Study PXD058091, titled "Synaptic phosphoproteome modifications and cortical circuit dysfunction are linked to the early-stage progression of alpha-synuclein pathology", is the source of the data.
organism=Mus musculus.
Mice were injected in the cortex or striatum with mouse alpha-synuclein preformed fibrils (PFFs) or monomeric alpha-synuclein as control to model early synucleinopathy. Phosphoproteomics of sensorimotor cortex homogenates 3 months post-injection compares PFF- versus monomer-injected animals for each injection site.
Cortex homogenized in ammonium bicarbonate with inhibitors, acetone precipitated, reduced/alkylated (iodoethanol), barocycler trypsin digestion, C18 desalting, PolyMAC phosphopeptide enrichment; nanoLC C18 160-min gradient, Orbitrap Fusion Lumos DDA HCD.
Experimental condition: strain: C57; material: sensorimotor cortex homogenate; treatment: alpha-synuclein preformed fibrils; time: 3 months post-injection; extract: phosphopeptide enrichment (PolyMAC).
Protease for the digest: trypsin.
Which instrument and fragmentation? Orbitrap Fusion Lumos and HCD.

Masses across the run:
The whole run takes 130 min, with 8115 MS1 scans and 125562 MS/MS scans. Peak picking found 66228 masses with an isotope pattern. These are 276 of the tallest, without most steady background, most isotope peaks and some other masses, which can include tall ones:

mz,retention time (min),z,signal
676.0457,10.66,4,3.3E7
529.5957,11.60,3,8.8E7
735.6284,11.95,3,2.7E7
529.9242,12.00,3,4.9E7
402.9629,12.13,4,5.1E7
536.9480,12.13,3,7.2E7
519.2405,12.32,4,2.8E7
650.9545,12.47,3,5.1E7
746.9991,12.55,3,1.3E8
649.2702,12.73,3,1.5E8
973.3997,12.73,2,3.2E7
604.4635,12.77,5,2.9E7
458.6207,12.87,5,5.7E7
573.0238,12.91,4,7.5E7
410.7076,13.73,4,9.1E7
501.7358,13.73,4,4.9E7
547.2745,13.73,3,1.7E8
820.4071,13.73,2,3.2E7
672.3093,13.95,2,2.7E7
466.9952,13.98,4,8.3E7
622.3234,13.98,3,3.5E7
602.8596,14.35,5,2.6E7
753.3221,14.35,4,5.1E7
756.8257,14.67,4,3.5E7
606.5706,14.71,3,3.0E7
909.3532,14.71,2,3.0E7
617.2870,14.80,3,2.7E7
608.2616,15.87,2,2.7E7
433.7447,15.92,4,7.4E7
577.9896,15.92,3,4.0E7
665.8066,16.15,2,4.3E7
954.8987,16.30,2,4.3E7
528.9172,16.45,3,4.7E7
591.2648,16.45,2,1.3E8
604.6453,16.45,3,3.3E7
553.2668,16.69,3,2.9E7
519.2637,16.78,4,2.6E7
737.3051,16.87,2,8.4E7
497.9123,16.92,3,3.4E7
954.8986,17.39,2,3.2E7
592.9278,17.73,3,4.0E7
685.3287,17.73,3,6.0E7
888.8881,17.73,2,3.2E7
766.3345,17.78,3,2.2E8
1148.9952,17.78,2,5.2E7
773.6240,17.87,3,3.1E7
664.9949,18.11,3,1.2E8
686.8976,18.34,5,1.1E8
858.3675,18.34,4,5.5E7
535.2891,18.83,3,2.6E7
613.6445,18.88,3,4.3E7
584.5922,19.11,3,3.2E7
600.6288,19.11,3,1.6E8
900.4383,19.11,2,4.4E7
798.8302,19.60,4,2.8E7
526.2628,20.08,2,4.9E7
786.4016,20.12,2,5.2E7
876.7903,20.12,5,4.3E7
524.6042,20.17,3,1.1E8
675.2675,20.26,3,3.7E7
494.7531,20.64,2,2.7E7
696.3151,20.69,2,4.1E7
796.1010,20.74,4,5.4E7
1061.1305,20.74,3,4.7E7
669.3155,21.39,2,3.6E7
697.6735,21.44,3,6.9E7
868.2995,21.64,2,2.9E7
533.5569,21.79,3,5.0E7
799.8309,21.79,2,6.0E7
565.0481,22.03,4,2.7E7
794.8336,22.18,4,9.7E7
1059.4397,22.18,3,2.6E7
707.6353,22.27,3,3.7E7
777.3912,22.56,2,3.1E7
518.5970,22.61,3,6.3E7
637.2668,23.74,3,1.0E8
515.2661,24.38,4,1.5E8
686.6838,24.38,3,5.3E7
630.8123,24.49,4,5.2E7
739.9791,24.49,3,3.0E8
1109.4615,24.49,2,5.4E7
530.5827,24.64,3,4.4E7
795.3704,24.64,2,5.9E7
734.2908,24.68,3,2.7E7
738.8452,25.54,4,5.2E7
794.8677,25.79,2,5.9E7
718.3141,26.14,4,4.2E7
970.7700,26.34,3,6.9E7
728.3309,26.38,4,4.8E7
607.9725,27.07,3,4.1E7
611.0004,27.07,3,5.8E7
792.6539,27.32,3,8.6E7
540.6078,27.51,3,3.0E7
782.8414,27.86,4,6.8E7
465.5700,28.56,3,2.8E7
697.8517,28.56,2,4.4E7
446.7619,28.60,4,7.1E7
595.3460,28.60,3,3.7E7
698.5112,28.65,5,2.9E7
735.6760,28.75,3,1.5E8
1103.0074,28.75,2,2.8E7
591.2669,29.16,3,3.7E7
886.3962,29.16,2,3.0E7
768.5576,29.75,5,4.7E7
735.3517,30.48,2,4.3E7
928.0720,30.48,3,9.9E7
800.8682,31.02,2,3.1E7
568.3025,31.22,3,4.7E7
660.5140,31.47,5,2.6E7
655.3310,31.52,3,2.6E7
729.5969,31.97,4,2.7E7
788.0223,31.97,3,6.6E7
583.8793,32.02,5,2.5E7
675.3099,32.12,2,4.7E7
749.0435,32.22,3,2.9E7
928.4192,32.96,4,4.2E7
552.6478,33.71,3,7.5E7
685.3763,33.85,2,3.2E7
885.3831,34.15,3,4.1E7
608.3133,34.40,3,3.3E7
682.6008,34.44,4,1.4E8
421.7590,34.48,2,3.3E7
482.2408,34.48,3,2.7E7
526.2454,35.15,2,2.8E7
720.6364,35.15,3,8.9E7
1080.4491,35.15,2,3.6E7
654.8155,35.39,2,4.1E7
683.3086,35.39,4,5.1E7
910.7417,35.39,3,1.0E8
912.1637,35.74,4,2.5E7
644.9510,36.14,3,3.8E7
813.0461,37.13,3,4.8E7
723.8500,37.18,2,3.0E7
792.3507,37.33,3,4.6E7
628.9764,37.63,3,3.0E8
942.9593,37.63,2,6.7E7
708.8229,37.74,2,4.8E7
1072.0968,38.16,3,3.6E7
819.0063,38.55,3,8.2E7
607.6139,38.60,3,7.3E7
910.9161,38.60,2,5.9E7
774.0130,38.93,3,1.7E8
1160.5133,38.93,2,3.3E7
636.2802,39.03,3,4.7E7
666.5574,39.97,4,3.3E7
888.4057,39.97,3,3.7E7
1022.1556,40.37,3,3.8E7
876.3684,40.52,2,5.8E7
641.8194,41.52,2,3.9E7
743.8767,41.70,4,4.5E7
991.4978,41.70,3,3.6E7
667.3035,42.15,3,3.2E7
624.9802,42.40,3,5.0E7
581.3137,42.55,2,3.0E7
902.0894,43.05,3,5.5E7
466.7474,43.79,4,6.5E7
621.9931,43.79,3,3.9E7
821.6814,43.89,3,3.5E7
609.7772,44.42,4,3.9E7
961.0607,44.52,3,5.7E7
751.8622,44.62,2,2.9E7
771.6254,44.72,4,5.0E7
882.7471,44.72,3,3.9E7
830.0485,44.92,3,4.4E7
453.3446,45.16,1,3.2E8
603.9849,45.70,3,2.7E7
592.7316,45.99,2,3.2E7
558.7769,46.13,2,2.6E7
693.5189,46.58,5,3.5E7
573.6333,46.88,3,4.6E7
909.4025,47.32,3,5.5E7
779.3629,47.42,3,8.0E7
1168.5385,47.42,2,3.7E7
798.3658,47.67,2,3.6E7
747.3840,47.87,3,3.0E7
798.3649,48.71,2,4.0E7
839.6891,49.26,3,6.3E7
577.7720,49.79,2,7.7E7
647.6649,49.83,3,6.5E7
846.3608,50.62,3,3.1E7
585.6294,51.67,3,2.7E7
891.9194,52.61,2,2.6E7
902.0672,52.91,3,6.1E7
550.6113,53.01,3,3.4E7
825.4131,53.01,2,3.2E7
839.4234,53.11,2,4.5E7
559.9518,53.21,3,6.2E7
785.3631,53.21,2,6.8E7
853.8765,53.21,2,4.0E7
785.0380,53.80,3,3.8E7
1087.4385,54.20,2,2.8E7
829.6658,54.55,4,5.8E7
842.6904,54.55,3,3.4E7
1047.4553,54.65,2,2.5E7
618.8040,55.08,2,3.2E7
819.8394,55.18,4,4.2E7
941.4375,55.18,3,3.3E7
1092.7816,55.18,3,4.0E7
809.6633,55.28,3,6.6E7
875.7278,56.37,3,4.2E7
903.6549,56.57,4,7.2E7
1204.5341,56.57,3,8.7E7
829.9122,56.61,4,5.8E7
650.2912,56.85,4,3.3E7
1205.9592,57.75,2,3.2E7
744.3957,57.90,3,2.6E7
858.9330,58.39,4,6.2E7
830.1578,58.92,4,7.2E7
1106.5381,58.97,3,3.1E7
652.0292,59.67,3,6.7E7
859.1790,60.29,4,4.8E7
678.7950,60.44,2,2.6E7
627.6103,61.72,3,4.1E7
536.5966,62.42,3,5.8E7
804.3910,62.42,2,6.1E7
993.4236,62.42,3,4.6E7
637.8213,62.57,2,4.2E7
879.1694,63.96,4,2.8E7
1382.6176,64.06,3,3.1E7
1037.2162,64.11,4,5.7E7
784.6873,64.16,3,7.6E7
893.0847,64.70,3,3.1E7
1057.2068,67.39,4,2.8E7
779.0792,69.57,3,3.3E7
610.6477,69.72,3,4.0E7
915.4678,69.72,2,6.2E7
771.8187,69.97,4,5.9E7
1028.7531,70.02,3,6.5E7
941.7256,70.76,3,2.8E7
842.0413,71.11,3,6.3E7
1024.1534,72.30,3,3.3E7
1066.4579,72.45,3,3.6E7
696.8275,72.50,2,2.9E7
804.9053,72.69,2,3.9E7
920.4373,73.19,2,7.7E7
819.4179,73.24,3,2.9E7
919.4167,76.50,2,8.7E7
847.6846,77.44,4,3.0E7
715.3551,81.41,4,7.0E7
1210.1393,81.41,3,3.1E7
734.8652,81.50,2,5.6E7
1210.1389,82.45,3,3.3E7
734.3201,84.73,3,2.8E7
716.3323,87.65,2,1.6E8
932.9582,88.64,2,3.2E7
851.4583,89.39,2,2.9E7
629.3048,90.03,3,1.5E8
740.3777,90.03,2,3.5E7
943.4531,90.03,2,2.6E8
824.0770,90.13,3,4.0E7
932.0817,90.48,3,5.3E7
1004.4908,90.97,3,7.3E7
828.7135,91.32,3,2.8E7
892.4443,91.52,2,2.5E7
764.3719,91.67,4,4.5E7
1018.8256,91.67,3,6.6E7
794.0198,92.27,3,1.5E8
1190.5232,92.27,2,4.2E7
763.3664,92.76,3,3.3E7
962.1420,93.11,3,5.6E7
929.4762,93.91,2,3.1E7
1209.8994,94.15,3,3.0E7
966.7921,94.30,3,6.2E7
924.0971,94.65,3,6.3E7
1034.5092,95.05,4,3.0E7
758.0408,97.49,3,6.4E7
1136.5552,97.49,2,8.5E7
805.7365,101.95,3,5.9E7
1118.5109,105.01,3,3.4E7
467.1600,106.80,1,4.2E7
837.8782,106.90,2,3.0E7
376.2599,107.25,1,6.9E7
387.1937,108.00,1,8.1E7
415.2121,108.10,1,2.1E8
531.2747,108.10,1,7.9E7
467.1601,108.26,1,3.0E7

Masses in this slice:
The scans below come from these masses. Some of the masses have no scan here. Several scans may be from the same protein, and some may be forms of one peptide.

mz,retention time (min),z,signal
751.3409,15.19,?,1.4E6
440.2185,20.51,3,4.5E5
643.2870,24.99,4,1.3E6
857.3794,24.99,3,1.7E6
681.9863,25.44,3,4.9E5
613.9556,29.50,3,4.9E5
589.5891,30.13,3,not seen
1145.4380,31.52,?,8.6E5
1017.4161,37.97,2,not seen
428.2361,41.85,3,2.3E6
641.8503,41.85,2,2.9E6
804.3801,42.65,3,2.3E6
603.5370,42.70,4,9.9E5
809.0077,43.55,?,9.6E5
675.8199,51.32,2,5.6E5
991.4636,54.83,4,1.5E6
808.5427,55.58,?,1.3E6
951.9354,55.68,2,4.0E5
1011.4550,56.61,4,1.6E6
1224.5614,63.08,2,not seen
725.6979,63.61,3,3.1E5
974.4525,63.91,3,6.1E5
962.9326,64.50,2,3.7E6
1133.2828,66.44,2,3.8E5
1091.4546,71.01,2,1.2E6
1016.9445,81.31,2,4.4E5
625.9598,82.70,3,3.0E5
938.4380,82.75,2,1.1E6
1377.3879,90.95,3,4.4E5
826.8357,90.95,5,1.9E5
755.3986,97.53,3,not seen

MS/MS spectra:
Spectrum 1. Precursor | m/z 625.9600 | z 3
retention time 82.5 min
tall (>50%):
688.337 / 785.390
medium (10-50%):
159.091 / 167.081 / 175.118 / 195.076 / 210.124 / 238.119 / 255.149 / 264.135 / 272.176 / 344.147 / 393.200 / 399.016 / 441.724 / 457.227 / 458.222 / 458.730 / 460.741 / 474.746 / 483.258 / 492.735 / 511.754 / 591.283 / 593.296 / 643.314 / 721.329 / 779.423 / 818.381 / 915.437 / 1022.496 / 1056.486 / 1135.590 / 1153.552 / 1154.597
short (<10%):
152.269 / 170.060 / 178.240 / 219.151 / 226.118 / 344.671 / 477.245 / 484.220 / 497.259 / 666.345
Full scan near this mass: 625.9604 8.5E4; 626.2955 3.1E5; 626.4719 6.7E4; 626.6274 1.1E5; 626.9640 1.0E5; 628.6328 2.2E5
Leading candidate: WLDDLLAS(+79.97)PPPNSGSAR
Est. probability: 99%
Matched peaks:
m/z 159.09: immonium W
m/z 175.12: y1
m/z 272.18: a2
m/z 344.15: int LDD
m/z 344.67: y7^2+
m/z 393.20: y8^2+
m/z 441.72: y9^2+
m/z 457.23: int LDDL
m/z 477.25: y5
m/z 511.75: y11-H3PO4^2+
m/z 591.28: y6
m/z 593.30: precursor-H3PO4^3+
m/z 643.31: b5
m/z 688.34: y7
m/z 785.39: y8
m/z 1022.50: y11-H3PO4
m/z 1135.59: y12-H3PO4

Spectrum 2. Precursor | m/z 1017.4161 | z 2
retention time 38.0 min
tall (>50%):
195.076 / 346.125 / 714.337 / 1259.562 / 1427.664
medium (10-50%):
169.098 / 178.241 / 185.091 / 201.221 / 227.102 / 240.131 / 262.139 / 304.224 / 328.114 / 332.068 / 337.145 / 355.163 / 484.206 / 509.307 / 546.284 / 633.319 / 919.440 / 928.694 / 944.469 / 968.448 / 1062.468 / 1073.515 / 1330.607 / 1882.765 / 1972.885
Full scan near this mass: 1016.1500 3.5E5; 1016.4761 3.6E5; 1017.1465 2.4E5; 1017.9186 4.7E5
Leading candidate: ETDYPAGEELS(+79.97)ESGQVDK
Est. probability: 99%
Matched peaks:
m/z 169.10: int PA
m/z 262.14: y2
m/z 328.11: b3-H2O
m/z 346.13: b3
m/z 355.16: int PAGE
m/z 484.21: int PAGEE
m/z 546.28: y5
m/z 633.32: y6
m/z 714.34: y14-H3PO4^2+
m/z 944.47: y9-H3PO4
m/z 1073.52: y10-H3PO4
m/z 1259.56: y12-H3PO4
m/z 1330.61: y13-H3PO4
m/z 1427.66: y14-H3PO4

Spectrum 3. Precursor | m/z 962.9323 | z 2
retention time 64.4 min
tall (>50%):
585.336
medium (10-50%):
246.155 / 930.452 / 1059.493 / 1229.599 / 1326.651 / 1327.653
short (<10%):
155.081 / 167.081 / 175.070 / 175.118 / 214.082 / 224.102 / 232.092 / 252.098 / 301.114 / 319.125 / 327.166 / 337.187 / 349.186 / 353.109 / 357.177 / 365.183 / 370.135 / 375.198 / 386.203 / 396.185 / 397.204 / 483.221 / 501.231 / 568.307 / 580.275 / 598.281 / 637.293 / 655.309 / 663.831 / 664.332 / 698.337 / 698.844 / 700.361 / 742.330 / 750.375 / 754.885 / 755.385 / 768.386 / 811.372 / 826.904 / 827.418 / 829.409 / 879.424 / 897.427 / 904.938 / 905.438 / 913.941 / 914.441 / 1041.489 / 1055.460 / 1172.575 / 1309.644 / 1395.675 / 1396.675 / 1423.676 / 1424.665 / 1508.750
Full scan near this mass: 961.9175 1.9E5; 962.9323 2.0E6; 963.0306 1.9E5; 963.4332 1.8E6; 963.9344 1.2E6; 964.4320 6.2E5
Leading candidate: SSGSLS(+79.97)PGLETEDPLEAR
Est. probability: 99%
Matched peaks:
m/z 155.08: int PG
m/z 175.07: b2
m/z 175.12: y1
m/z 214.08: b3-H2O
m/z 232.09: b3
m/z 246.16: y2
m/z 301.11: b4-H2O
m/z 319.13: b4
m/z 375.20: y3
m/z 397.20: int PGLE
m/z 501.23: b6-H3PO4
m/z 568.31: y5-NH3
m/z 585.34: y5
m/z 598.28: b7-H3PO4
m/z 655.31: b8-H3PO4
m/z 663.83: y12^2+
m/z 664.33: y12^2+ 13C
m/z 698.34: y13-H3PO4^2+
m/z 698.84: y13-H3PO4^2+ 13C
m/z 700.36: y6
m/z 754.89: y14-H3PO4^2+
m/z 768.39: b9-H3PO4
m/z 826.90: y16-H3PO4^2+
m/z 829.41: y7
m/z 897.43: b10-H3PO4
m/z 913.94: precursor-H3PO4^2+
m/z 914.44: precursor-H3PO4^2+ 13C
m/z 930.45: y8
m/z 1041.49: y9-H2O
m/z 1059.49: y9
m/z 1172.58: y10
m/z 1229.60: y11
m/z 1326.65: y12
m/z 1327.65: y12 13C
m/z 1395.68: y13-H3PO4
m/z 1396.68: y13-H3PO4 13C
m/z 1508.75: y14-H3PO4

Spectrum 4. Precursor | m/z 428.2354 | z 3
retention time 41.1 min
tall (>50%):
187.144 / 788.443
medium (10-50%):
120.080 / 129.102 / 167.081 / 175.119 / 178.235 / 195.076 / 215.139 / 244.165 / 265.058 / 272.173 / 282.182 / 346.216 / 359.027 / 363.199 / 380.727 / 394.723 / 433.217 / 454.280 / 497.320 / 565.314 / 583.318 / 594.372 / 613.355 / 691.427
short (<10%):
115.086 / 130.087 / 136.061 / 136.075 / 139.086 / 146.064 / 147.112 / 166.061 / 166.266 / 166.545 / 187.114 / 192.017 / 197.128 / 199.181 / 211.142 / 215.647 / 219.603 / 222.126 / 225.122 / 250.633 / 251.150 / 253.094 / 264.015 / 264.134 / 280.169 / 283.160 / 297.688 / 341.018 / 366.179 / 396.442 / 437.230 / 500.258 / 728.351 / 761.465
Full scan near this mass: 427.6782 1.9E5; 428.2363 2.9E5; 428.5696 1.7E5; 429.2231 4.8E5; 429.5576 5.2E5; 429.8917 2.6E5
Leading candidate: TLIPS(+79.97)PPPRPK
Est. probability: 99%
Matched peaks:
m/z 129.10: y1-H2O
m/z 130.09: y1-NH3
m/z 147.11: y1
m/z 187.14: a2
m/z 197.13: b2-H2O
m/z 215.14: b2
m/z 244.17: y2
m/z 297.69: y5^2+
m/z 346.22: y6^2+
m/z 380.73: y7-H3PO4^2+
m/z 497.32: y4
m/z 594.37: y5
m/z 691.43: y6

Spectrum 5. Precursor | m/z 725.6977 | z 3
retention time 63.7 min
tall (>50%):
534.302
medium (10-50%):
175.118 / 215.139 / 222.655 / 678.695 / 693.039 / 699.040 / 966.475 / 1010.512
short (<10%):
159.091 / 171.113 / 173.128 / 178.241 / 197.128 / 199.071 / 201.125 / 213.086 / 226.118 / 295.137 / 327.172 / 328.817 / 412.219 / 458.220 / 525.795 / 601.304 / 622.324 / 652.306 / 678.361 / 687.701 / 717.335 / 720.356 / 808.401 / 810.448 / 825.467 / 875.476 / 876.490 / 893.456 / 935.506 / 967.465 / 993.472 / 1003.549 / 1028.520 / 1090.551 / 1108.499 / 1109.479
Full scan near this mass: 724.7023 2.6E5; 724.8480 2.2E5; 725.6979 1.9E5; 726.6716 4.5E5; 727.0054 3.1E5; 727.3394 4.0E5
Leading candidate: RTS(+79.97)MPLLNDPQSVPDRLR
Est. probability: 55%
Could also be: RT(+79.97)SMPLLNDPQSVPDRLR, 30%
The peaks do not settle the modification site.
Matched peaks under the best match:
m/z 175.12: y1
m/z 197.13: int VP
m/z 213.09: int DP
m/z 222.66: y3^2+
m/z 226.12: int PQ
m/z 327.17: b3-H3PO4
m/z 412.22: int PQSV
m/z 458.22: b4-H3PO4
m/z 525.80: y9-NH3^2+
m/z 534.30: y9^2+
m/z 693.04: precursor-H3PO4^3+
m/z 810.45: y14^2+
m/z 825.47: y7-NH3
m/z 993.47: b8
m/z 1010.51: b9-H3PO4
m/z 1108.50: b9

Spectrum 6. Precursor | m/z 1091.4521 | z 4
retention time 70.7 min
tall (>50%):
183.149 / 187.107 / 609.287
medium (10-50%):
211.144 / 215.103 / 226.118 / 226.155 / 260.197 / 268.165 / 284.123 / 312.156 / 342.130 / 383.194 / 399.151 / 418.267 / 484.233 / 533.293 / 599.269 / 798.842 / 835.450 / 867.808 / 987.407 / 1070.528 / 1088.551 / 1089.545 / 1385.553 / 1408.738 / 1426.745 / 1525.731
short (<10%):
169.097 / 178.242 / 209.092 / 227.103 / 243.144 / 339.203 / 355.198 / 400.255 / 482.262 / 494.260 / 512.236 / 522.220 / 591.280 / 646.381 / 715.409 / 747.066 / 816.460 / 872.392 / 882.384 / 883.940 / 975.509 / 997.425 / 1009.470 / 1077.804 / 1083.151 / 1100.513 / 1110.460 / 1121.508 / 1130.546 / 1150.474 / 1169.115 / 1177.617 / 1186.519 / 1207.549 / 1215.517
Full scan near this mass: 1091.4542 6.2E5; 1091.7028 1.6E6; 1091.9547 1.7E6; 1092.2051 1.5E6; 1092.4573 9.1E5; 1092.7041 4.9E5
Leading candidate: DVPLGPEDPKEEDGS(+79.97)FDYS(+79.97)DEDNKPLQGSQTS(+79.97)LDGTIK
Est. probability: 30%
Could also be: DVPLGPEDPKEEDGS(+79.97)FDY(+79.97)SDEDNKPLQGSQTS(+79.97)LDGTIK, 15%; DVPLGPEDPKEEDGSFDY(+79.97)S(+79.97)DEDNKPLQGSQTS(+79.97)LDGTIK, 15%; DVPLGPEDPKEEDGS(+79.97)FDYS(+79.97)DEDNKPLQGSQT(+79.97)SLDGTIK, 10%
The peaks do not settle the modification site.
Matched peaks under the best match:
m/z 187.11: a2
m/z 215.10: b2
m/z 260.20: y2
m/z 268.17: int PLG
m/z 284.12: int GPE
m/z 312.16: b3
m/z 339.20: int PLQ
m/z 342.13: int PED
m/z 355.20: int PKE
m/z 399.15: int GPED
m/z 400.26: y4-H2O
m/z 418.27: y4
m/z 482.26: b5
m/z 494.26: int PLGPE
m/z 533.29: y5
m/z 599.27: int PKEED
m/z 609.29: int PLGPED
m/z 646.38: y6
m/z 715.41: y7-H3PO4
m/z 816.46: y8-H3PO4
m/z 883.94: y16^2+
m/z 1088.55: y11-H3PO4
m/z 1089.55: y11-H3PO4 13C
m/z 1150.47: b30^3+
m/z 1426.75: y14-H3PO4

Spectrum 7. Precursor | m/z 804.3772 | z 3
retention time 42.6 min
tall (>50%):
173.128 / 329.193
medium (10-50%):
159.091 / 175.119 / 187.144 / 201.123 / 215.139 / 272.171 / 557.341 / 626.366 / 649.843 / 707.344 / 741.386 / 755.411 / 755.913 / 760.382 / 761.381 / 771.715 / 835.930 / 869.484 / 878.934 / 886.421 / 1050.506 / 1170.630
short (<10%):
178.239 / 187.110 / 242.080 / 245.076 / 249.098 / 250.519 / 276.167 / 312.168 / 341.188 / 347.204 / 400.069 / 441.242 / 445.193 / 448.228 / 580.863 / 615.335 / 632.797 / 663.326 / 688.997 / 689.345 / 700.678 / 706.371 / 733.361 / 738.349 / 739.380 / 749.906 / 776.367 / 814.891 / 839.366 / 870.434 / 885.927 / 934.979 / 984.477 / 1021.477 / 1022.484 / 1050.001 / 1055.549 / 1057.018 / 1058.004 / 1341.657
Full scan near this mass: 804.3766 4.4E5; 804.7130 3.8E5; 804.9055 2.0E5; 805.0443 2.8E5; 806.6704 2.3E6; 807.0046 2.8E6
Leading candidate: TVEDLKNNESQWKDS(+79.97)PLATR
Est. probability: 90%
Matched peaks:
m/z 159.09: immonium W
m/z 173.13: a2
m/z 175.12: y1
m/z 201.12: b2
m/z 245.08: int ED
m/z 276.17: y2
m/z 329.19: y3-H2O
m/z 347.20: y3
m/z 445.19: b4
m/z 557.34: y5
m/z 626.37: y6-H3PO4
m/z 741.39: y7-H3PO4
m/z 771.72: precursor-H3PO4^3+
m/z 839.37: y7
m/z 869.48: y8-H3PO4
m/z 934.98: y16-H3PO4^2+
m/z 1057.02: y18-H3PO4^2+

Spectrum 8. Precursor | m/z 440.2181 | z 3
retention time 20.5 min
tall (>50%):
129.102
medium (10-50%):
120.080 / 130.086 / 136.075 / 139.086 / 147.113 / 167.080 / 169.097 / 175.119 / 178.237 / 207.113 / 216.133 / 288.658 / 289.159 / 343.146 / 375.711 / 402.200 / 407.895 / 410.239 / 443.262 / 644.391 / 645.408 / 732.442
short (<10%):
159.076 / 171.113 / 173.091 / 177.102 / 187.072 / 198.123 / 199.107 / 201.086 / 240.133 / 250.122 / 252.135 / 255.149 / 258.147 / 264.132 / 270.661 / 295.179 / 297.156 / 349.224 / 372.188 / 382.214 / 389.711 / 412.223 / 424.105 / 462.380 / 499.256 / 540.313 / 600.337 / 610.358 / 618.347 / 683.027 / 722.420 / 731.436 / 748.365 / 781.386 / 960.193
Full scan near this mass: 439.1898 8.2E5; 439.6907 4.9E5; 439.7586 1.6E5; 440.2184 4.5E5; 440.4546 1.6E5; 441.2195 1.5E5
Leading candidate: SKDAPIS(+79.97)PPAQK
Est. probability: 99%
Matched peaks:
m/z 129.10: y1-H2O
m/z 130.09: y1-NH3
m/z 147.11: y1
m/z 198.12: b2-H2O
m/z 199.11: b2-NH3
m/z 216.13: b2
m/z 258.15: y2-NH3
m/z 270.66: y5^2+
m/z 297.16: int PAQ
m/z 389.71: b8-H3PO4^2+
m/z 402.20: b4
m/z 410.24: y8-H3PO4^2+
m/z 412.22: int KDAP
m/z 443.26: y4
m/z 499.26: b5
m/z 540.31: y5
m/z 722.42: y7-H3PO4

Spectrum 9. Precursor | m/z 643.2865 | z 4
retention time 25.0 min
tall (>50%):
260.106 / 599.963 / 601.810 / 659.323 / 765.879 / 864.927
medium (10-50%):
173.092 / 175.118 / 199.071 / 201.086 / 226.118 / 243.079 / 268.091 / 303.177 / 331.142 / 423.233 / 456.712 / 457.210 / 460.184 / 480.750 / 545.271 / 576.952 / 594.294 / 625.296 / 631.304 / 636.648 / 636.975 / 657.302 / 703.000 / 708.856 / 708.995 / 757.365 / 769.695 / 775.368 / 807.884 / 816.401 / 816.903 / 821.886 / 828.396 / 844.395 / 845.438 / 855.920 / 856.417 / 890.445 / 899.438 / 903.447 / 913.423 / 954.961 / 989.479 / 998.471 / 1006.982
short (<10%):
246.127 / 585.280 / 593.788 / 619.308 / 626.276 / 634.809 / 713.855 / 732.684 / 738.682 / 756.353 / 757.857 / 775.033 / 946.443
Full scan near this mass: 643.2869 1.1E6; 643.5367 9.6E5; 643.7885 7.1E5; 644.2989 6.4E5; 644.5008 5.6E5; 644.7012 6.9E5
Leading candidate: MQAESQS(+79.97)PTNVDLEDKEREQR
Est. probability: 95%
Matched peaks:
m/z 173.09: int AE-CO
m/z 175.12: y1
m/z 201.09: int AE
m/z 243.08: b2-NH3
m/z 260.11: b2
m/z 303.18: y2
m/z 331.14: b3
m/z 423.23: y6^2+
m/z 460.18: b4
m/z 480.75: y7^2+
m/z 545.27: y8^2+
m/z 576.95: y14^3+
m/z 601.81: y9^2+
m/z 659.32: y10^2+
m/z 708.86: y11^2+
m/z 757.37: y12-NH3^2+
m/z 765.88: y12^2+
m/z 807.88: y13-NH3^2+
m/z 816.40: y13^2+
m/z 816.90: y13^2+ 13C
m/z 855.92: y14-H2O^2+
m/z 856.42: y14-NH3^2+
m/z 864.93: y14^2+
m/z 899.44: y15-H3PO4^2+
m/z 1006.98: y17-H3PO4^2+

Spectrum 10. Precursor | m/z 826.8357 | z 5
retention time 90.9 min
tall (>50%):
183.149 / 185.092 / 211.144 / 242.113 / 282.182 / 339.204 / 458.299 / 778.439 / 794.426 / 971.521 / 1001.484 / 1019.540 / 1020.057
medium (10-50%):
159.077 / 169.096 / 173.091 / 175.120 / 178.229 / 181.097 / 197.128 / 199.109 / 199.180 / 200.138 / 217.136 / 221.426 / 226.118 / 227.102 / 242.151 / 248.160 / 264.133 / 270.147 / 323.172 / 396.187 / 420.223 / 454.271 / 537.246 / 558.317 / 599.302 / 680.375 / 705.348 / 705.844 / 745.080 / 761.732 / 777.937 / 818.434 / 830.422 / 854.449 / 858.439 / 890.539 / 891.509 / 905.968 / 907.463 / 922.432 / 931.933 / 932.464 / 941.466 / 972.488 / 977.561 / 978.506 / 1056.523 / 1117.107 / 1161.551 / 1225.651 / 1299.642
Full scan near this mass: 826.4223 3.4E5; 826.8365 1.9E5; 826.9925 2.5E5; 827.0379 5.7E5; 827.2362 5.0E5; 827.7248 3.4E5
Leading candidate: TAPLAPLQNGPS(+79.97)LASKPSSPPPPQQ(+0.98)FVVQHSLFATPITK
Est. probability: 20%
Could also be: TAPLAPLQNGPS(+79.97)LASKPSSPPPPQ(+0.98)QFVVQHSLFATPITK, 20%; TAPLAPLQNGPS(+79.97)LASKPSSPPPPQQFVVQ(+0.98)HSLFATPITK, 20%
Matched peaks under the best match:
m/z 173.09: b2
m/z 242.15: a3
m/z 248.16: y2
m/z 270.15: b3
m/z 282.18: int APL
m/z 323.17: int PPQ
m/z 339.20: int PLQ
m/z 420.22: int PPPQ
m/z 454.27: b5
m/z 458.30: y4
m/z 680.38: y18^3+
m/z 745.08: y20^3+
m/z 890.54: y8
m/z 905.97: b18^2+
m/z 971.52: y17^2+
m/z 977.56: y9
m/z 1020.06: y18^2+
m/z 1056.52: y29^3+
m/z 1117.11: y20^2+
m/z 1225.65: y11-NH3

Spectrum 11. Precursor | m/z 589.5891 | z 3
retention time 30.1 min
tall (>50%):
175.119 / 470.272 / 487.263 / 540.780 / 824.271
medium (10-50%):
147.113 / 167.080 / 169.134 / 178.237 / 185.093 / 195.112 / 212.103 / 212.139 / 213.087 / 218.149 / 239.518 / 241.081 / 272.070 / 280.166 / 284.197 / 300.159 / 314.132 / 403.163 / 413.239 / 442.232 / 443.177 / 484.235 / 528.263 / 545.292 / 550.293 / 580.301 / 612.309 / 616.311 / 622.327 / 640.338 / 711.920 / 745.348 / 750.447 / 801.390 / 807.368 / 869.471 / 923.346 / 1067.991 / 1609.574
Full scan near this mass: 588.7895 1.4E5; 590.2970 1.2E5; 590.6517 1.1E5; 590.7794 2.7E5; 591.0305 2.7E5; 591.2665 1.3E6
Leading candidate: VPS(+79.97)SDEEVVEEPQSR
Est. probability: 50%
Could also be: VPSS(+79.97)DEEVVEEPQSR, 35%
The peaks do not settle the modification site.
Matched peaks under the best match:
m/z 169.13: a2
m/z 175.12: y1
m/z 487.26: y4
m/z 616.31: y5
m/z 745.35: y6
m/z 824.27: b7
m/z 923.35: b8

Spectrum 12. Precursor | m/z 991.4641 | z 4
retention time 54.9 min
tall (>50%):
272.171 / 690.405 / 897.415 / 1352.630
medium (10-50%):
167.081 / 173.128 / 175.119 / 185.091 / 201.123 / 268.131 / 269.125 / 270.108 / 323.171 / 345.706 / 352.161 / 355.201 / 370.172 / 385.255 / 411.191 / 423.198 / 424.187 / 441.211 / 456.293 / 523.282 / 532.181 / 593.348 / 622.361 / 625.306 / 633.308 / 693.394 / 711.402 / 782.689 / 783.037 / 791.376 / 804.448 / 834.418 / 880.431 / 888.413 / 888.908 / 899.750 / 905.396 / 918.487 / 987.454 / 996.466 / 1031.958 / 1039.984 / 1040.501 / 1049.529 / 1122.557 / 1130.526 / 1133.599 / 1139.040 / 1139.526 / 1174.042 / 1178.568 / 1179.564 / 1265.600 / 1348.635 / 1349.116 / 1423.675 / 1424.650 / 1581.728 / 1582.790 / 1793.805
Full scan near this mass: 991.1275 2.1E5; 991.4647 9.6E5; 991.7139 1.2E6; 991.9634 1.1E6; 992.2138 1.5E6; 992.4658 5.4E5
Leading candidate: TVVGPSVAPGNTAPS(+79.97)PSSPTSPTPDGTASSEMNNPHAIPR
Est. probability: 40%
Could also be: TVVGPSVAPGNTAPSPSS(+79.97)PTSPTPDGTASSEMNNPHAIPR, 35%; TVVGPSVAPGNT(+79.97)APSPSSPTSPTPDGTASSEMNNPHAIPR, 15%; TVVGPSVAPGNTAPSPS(+79.97)SPTSPTPDGTASSEMNNPHAIPR, 10%
The peaks do not settle the modification site.
Matched peaks under the best match:
m/z 167.08: int PS-H2O
m/z 173.13: a2
m/z 175.12: y1
m/z 185.09: int PS
m/z 201.12: b2
m/z 269.13: int PGN
m/z 270.11: int PDG
m/z 272.17: y2
m/z 345.71: y6^2+
m/z 370.17: int PGNT
m/z 385.26: y3
m/z 441.21: int PGNTA
m/z 456.29: y4
m/z 523.28: b6-H2O
m/z 593.35: y5
m/z 622.36: b7-H2O
m/z 633.31: y11^2+
m/z 690.41: y6
m/z 693.39: b8-H2O
m/z 711.40: b8
m/z 791.38: y15^2+
m/z 804.45: y7
m/z 888.41: y17-H2O^2+
m/z 888.91: y17-NH3^2+
m/z 897.42: y17^2+
m/z 918.49: y8
m/z 987.45: y19-H2O^2+
m/z 996.47: y19^2+
m/z 1039.98: y20^2+
m/z 1049.53: y9
m/z 1130.53: y22-NH3^2+
m/z 1133.60: b13-H2O
m/z 1139.04: y22^2+
m/z 1174.04: y23-NH3^2+
m/z 1178.57: y10
m/z 1179.56: y10 13C
m/z 1265.60: y11
m/z 1352.63: y12
m/z 1423.68: y13
m/z 1581.73: y15
m/z 1793.81: y17

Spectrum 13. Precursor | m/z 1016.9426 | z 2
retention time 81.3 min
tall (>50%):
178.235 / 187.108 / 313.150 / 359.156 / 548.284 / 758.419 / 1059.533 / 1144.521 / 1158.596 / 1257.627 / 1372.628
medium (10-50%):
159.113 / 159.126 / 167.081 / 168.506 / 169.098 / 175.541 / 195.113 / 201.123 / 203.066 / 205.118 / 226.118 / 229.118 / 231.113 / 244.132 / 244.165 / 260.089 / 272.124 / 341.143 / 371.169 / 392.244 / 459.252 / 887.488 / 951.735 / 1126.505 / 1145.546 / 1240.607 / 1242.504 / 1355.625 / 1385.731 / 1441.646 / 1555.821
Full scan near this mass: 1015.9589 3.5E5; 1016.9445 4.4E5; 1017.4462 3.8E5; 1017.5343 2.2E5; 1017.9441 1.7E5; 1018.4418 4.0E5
Leading candidate: DLYRPLS(+79.97)SDDLDSVGDSV
Est. probability: 50%
Could also be: DLYRPLSS(+79.97)DDLDSVGDSV, 40%
The peaks do not settle the modification site.
Matched peaks under the best match:
m/z 187.11: y2-H2O
m/z 201.12: a2
m/z 205.12: y2
m/z 229.12: b2
m/z 260.09: int GDS
m/z 272.12: int VGD
m/z 359.16: y4-H2O
m/z 548.28: b4
m/z 758.42: b6
m/z 1144.52: b10-H3PO4
m/z 1242.50: b10
m/z 1372.63: b12-H3PO4

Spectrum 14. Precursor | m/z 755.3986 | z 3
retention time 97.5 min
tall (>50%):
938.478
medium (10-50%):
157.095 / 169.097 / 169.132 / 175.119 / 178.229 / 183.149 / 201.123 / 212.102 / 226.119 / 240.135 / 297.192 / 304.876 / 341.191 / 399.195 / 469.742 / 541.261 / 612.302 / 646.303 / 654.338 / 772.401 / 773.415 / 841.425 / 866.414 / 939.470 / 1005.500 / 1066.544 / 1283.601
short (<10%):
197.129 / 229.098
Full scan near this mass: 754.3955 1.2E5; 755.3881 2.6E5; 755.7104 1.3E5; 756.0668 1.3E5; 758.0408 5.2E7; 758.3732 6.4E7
Leading candidate: AQAQPIQLTDLFPGMTYTLR
Est. probability: 90%
Matched peaks:
m/z 175.12: y1
m/z 399.20: b4
m/z 469.74: y8^2+
m/z 841.43: y7
m/z 938.48: y8
m/z 1066.54: b10

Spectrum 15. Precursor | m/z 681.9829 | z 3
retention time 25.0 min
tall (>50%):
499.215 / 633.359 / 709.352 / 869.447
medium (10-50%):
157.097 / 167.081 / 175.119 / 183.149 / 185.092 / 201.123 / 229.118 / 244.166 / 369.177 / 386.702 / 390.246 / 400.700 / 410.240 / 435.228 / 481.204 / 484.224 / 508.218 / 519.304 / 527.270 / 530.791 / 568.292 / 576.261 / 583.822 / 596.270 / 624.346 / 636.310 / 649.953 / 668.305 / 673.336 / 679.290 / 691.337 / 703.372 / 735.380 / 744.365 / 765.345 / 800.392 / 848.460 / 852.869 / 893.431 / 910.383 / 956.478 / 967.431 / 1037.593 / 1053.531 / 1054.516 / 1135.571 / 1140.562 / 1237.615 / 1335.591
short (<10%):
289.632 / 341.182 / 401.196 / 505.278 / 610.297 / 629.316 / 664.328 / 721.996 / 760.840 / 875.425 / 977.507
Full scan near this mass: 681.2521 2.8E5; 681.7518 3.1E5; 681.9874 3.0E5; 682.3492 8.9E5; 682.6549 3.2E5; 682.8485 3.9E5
Leading candidate: SPPSGSQSLLEGIMT(+79.97)ASSSK
Est. probability: 25%
Could also be: SPPSGSQSLLEGIMTASSS(+79.97)K, 10%; SPPSGSQSLLEGIMTAS(+79.97)SSK, 10%; SPPSGSQSLLEGIMTASS(+79.97)SK, 10%
The peaks do not settle the modification site.
Matched peaks under the best match:
m/z 157.10: a2
m/z 167.08: b2-H2O
m/z 185.09: b2
m/z 341.18: a4
m/z 369.18: b4
m/z 481.20: y9^2+
m/z 1140.56: b12

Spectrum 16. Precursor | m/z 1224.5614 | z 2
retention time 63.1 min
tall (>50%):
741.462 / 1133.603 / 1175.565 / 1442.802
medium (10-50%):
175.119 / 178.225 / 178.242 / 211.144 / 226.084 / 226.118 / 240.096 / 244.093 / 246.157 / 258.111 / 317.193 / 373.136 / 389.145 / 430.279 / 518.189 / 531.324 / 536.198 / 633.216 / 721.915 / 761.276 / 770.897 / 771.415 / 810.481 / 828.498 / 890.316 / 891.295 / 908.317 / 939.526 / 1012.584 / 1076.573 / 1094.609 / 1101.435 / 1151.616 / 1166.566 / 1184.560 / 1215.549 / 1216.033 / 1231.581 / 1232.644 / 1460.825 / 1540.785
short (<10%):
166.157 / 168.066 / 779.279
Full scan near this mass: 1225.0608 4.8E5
Leading candidate: ENYEDQEPLVGHES(+79.97)PITLAAR
Est. probability: 99%
Matched peaks:
m/z 175.12: y1
m/z 211.14: int PL
m/z 226.08: b2-H2O
m/z 244.09: b2
m/z 246.16: y2
m/z 317.19: y3
m/z 373.14: int EDQ
m/z 389.15: b3-H2O
m/z 430.28: y4
m/z 518.19: b4-H2O
m/z 531.32: y5
m/z 536.20: b4
m/z 633.22: b5-H2O
m/z 721.92: y14-H3PO4^2+
m/z 741.46: y7
m/z 761.28: b6-H2O
m/z 770.90: y14^2+
m/z 779.28: b6
m/z 810.48: y8-H3PO4
m/z 890.32: b7-H2O
m/z 891.30: b7-NH3
m/z 939.53: y9-H3PO4
m/z 1101.44: b9-NH3
m/z 1133.60: y11-H3PO4
m/z 1175.57: precursor-H3PO4^2+
m/z 1215.55: precursor-H2O^2+
m/z 1216.03: precursor-NH3^2+
m/z 1231.58: y11
m/z 1442.80: y14-H3PO4
m/z 1540.79: y14

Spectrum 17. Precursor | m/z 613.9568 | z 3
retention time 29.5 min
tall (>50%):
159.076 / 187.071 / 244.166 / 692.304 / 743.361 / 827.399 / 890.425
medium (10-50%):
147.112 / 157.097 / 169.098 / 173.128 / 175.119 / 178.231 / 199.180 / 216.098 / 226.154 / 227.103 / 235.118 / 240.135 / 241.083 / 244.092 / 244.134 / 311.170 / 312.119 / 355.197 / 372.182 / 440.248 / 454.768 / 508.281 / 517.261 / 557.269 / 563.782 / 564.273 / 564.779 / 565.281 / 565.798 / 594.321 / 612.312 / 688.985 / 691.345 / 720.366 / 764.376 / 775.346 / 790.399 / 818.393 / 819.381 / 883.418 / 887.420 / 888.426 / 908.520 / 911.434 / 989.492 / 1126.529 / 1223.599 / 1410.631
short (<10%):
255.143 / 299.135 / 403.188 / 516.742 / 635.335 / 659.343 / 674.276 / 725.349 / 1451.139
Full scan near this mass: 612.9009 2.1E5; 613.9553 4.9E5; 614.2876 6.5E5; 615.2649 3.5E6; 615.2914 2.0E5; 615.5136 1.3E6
Leading candidate: GEGGTTNPHVFPEGSEPK
Est. probability: 99%
Matched peaks:
m/z 147.11: y1
m/z 159.08: a2
m/z 187.07: b2
m/z 216.10: a3
m/z 226.15: y2-H2O
m/z 227.10: int PE
m/z 235.12: int PH
m/z 244.09: b3
m/z 244.17: y2
m/z 355.20: y3-H2O
m/z 372.18: y7^2+
m/z 517.26: y5
m/z 563.78: y10^2+
m/z 612.31: y11^2+
m/z 725.35: y7-H2O
m/z 743.36: y7
m/z 818.39: y16-H2O^2+
m/z 827.40: y16^2+
m/z 883.42: y17-NH3^2+
m/z 890.43: y8
m/z 989.49: y9
m/z 1223.60: y11

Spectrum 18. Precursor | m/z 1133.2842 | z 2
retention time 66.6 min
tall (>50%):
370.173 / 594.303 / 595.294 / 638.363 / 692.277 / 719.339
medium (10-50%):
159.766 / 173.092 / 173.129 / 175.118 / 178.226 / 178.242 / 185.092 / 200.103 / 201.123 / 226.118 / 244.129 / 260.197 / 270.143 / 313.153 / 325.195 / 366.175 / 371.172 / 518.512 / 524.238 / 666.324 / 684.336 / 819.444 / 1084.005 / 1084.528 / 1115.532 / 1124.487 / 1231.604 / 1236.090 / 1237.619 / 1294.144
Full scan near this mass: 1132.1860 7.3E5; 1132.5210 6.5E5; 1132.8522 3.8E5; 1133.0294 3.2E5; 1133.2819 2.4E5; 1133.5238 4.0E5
Leading candidate: no confident match

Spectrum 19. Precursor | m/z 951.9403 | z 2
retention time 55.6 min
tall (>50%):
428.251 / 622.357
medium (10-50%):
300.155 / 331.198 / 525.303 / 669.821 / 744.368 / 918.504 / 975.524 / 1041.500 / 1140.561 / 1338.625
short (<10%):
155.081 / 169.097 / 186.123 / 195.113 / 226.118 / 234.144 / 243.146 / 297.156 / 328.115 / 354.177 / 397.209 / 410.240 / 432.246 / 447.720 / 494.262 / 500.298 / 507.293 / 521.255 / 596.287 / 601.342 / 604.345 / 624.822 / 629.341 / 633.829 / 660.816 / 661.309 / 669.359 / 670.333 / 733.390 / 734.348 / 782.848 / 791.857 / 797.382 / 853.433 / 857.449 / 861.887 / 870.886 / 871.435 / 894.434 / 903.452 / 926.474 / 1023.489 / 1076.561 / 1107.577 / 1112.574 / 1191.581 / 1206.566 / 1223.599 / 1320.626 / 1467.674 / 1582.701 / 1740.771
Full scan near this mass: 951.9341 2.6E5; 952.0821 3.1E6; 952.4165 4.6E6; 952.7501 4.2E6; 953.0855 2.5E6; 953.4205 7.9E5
Leading candidate: no reliable match

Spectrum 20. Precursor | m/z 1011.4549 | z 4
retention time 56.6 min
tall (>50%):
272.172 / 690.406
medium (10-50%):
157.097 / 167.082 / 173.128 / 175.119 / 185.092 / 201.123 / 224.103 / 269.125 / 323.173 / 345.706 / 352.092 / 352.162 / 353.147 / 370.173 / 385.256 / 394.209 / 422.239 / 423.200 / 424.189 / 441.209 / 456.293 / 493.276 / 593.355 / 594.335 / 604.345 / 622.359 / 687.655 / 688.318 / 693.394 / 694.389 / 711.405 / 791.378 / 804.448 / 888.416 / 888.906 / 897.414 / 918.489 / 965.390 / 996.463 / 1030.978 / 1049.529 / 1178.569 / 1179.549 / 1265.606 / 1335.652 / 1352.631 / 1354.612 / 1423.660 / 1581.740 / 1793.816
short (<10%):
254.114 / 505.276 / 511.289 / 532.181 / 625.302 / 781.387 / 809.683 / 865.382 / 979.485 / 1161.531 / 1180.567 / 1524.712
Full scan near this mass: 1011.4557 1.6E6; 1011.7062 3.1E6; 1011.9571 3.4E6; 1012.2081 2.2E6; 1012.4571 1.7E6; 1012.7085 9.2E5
Leading candidate: TVVGPSVAPGNTAPS(+79.97)PSSPTS(+79.97)PTPDGTASSEMNNPHAIPR
Est. probability: 35%
Could also be: TVVGPSVAPGNTAPSPSS(+79.97)PTS(+79.97)PTPDGTASSEMNNPHAIPR, 25%; TVVGPSVAPGNT(+79.97)APSPSSPTS(+79.97)PTPDGTASSEMNNPHAIPR, 10%; TVVGPSVAPGNTAPSPS(+79.97)SPTS(+79.97)PTPDGTASSEMNNPHAIPR, 5%
The peaks do not settle the modification site.
Matched peaks under the best match:
m/z 157.10: int VG
m/z 167.08: int PS-H2O
m/z 173.13: a2
m/z 175.12: y1
m/z 185.09: int PS
m/z 201.12: b2
m/z 269.13: int PGN
m/z 272.17: y2
m/z 345.71: y6^2+
m/z 352.09: int S(+79.97)PS
m/z 370.17: int PGNT
m/z 385.26: y3
m/z 394.21: y7-NH3^2+
m/z 441.21: int PGNTA
m/z 456.29: y4
m/z 593.36: y5
m/z 622.36: b7-H2O
m/z 690.41: y6
m/z 693.39: b8-H2O
m/z 711.41: b8
m/z 791.38: y15^2+
m/z 804.45: y7
m/z 888.42: y17-H2O^2+
m/z 888.91: y17-NH3^2+
m/z 897.41: y17^2+
m/z 918.49: y8
m/z 996.46: y19^2+
m/z 1030.98: y20-H3PO4^2+
m/z 1049.53: y9
m/z 1178.57: y10
m/z 1265.61: y11
m/z 1352.63: y12
m/z 1423.66: y13
m/z 1524.71: y14
m/z 1581.74: y15
m/z 1793.82: y17

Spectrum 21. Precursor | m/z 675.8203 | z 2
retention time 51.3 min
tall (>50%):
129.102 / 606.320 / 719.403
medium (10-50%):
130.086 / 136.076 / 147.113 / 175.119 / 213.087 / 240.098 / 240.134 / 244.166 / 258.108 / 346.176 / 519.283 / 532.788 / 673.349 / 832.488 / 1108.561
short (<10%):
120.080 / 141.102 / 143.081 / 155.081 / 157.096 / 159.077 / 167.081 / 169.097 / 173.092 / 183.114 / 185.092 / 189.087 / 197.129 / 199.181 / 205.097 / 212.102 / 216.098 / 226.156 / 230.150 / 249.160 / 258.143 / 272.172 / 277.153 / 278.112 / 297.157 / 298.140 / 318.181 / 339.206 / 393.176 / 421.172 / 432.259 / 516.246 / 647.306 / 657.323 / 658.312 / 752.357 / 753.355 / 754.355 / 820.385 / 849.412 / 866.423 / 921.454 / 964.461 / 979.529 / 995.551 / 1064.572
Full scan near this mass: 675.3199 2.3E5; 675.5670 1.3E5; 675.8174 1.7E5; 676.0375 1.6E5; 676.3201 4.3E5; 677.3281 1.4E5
Leading candidate: STS(+79.97)YLLSSSAVR
Est. probability: 98%
Matched peaks:
m/z 136.08: immonium Y
m/z 175.12: y1
m/z 189.09: b2
m/z 240.13: int SAV-H2O
m/z 258.11: b3-H3PO4
m/z 258.14: int SAV
m/z 421.17: b4-H3PO4
m/z 432.26: y4
m/z 519.28: y5
m/z 532.79: y10-H3PO4^2+
m/z 606.32: y6
m/z 719.40: y7
m/z 832.49: y8
m/z 995.55: y9
m/z 1064.57: y10-H3PO4

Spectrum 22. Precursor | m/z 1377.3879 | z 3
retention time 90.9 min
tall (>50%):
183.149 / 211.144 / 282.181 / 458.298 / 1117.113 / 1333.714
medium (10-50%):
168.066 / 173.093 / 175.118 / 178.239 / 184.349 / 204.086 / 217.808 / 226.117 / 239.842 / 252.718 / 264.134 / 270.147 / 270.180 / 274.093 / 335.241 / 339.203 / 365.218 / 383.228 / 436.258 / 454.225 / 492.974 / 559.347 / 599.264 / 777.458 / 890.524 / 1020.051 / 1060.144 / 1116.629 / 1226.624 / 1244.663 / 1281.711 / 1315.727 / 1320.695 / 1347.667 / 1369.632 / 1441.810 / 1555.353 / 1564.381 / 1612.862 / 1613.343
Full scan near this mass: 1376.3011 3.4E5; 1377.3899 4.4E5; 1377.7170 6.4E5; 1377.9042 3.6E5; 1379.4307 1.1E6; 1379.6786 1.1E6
Leading candidate: TAPLAPLQNGPS(+79.97)LASKPSSPPPPQQFVVQ(+0.98)HSLFATPITK
Est. probability: 70%
Could also be: TAPLAPLQNGPS(+79.97)LASKPSSPPPPQ(+0.98)QFVVQHSLFATPITK, 5%; TAPLAPLQNGPS(+79.97)LASKPSSPPPPQQ(+0.98)FVVQHSLFATPITK, 5%
Matched peaks under the best match:
m/z 173.09: b2
m/z 270.15: b3
m/z 282.18: int APL
m/z 339.20: int PLQ
m/z 365.22: b4-H2O
m/z 383.23: b4
m/z 436.26: b5-H2O
m/z 458.30: y4
m/z 559.35: y5
m/z 777.46: y7
m/z 890.52: y8
m/z 1020.05: y18^2+
m/z 1117.11: y20^2+
m/z 1226.62: y11-NH3
m/z 1441.81: y13

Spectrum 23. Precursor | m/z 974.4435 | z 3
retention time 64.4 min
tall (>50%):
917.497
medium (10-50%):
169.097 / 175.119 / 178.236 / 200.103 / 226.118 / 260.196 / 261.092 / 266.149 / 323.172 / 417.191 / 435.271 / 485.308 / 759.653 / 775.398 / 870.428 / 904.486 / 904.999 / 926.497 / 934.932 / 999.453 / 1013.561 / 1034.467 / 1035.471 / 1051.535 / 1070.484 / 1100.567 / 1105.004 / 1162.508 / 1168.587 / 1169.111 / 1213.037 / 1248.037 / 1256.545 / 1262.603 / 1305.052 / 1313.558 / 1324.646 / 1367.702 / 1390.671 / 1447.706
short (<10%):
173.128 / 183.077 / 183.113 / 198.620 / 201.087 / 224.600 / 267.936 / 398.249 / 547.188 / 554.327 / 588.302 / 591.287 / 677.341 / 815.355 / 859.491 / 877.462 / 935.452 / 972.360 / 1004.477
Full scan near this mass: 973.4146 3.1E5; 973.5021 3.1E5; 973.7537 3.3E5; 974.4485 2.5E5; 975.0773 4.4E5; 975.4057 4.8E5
Leading candidate: not identified

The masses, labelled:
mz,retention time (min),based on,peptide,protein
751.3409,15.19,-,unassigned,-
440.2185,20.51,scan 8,SKDAPIS(+79.97)PPAQK,Arhgap25
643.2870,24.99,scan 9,MQAESQS(+79.97)PTNVDLEDKEREQR,Tnks1bp1
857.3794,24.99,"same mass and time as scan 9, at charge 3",MQAESQS(+79.97)PTNVDLEDKEREQR,Tnks1bp1
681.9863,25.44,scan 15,SPPSGSQSLLEGIMT(+79.97)ASSSK (only a guess),"Tnks1bp1, if the peptide is right"
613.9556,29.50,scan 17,GEGGTTNPHVFPEGSEPK,Otub1
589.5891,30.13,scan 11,VPS(+79.97)SDEEVVEEPQSR (site uncertain),Tnks1bp1
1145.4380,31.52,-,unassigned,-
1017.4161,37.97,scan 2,ETDYPAGEELS(+79.97)ESGQVDK,Spag9
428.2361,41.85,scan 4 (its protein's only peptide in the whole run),TLIPS(+79.97)PPPRPK,Gga3 (rests on one peptide)
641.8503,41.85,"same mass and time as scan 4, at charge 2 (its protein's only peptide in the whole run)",TLIPS(+79.97)PPPRPK,Gga3 (rests on one peptide)
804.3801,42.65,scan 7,TVEDLKNNESQWKDS(+79.97)PLATR,Ube4b
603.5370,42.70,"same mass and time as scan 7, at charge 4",TVEDLKNNESQWKDS(+79.97)PLATR,Ube4b
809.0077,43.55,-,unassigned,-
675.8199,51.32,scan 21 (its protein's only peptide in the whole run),STS(+79.97)YLLSSSAVR,Nmbr (rests on one peptide)
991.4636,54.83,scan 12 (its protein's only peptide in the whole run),TVVGPSVAPGNTAPS(+79.97)PSSPTSPTPDGTASSEMNNPHAIPR (site uncertain),Numb (rests on one peptide)
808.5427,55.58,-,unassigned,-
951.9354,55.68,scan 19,unassigned,-
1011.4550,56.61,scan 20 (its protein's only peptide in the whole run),TVVGPSVAPGNTAPS(+79.97)PSSPTS(+79.97)PTPDGTASSEMNNPHAIPR (site uncertain),Numb (rests on one peptide)
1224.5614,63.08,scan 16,ENYEDQEPLVGHES(+79.97)PITLAAR,Tnks1bp1
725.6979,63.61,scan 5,RTS(+79.97)MPLLNDPQSVPDRLR (site uncertain),Dgki
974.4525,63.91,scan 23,unassigned,-
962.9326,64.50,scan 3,SSGSLS(+79.97)PGLETEDPLEAR,Tnks1bp1
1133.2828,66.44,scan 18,unassigned,-
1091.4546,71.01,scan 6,DVPLGPEDPKEEDGS(+79.97)FDYS(+79.97)DEDNKPLQGSQTS(+79.97)LDGTIK (only a guess),"Nfasc, if the peptide is right"
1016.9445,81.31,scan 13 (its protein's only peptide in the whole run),DLYRPLS(+79.97)SDDLDSVGDSV (site uncertain),Dclk1 (rests on one peptide)
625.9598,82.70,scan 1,WLDDLLAS(+79.97)PPPNSGSAR,Tnks1bp1
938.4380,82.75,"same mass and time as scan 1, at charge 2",WLDDLLAS(+79.97)PPPNSGSAR,Tnks1bp1
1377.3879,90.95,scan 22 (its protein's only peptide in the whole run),TAPLAPLQNGPS(+79.97)LASKPSSPPPPQQFVVQ(+0.98)HSLFATPITK (uncertain),"Mrtfb, if the peptide is right (rests on one peptide)"
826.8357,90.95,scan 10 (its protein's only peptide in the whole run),TAPLAPLQNGPS(+79.97)LASKPSSPPPPQQ(+0.98)FVVQHSLFATPITK (only a guess),"Mrtfb, if the peptide is right (rests on one peptide)"
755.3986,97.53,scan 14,AQAQPIQLTDLFPGMTYTLR,Nfasc

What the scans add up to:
- Scans 1, 3, 9, 11 and 16: 5 peptides of 182 kDa tankyrase-1-binding protein (Tnks1bp1, P58871). These scans cover residues 589-609, 685-701, 1057-1077, 1370-1387 and 1609-1623 of its 1720 residues. Scan 15 may belong here too.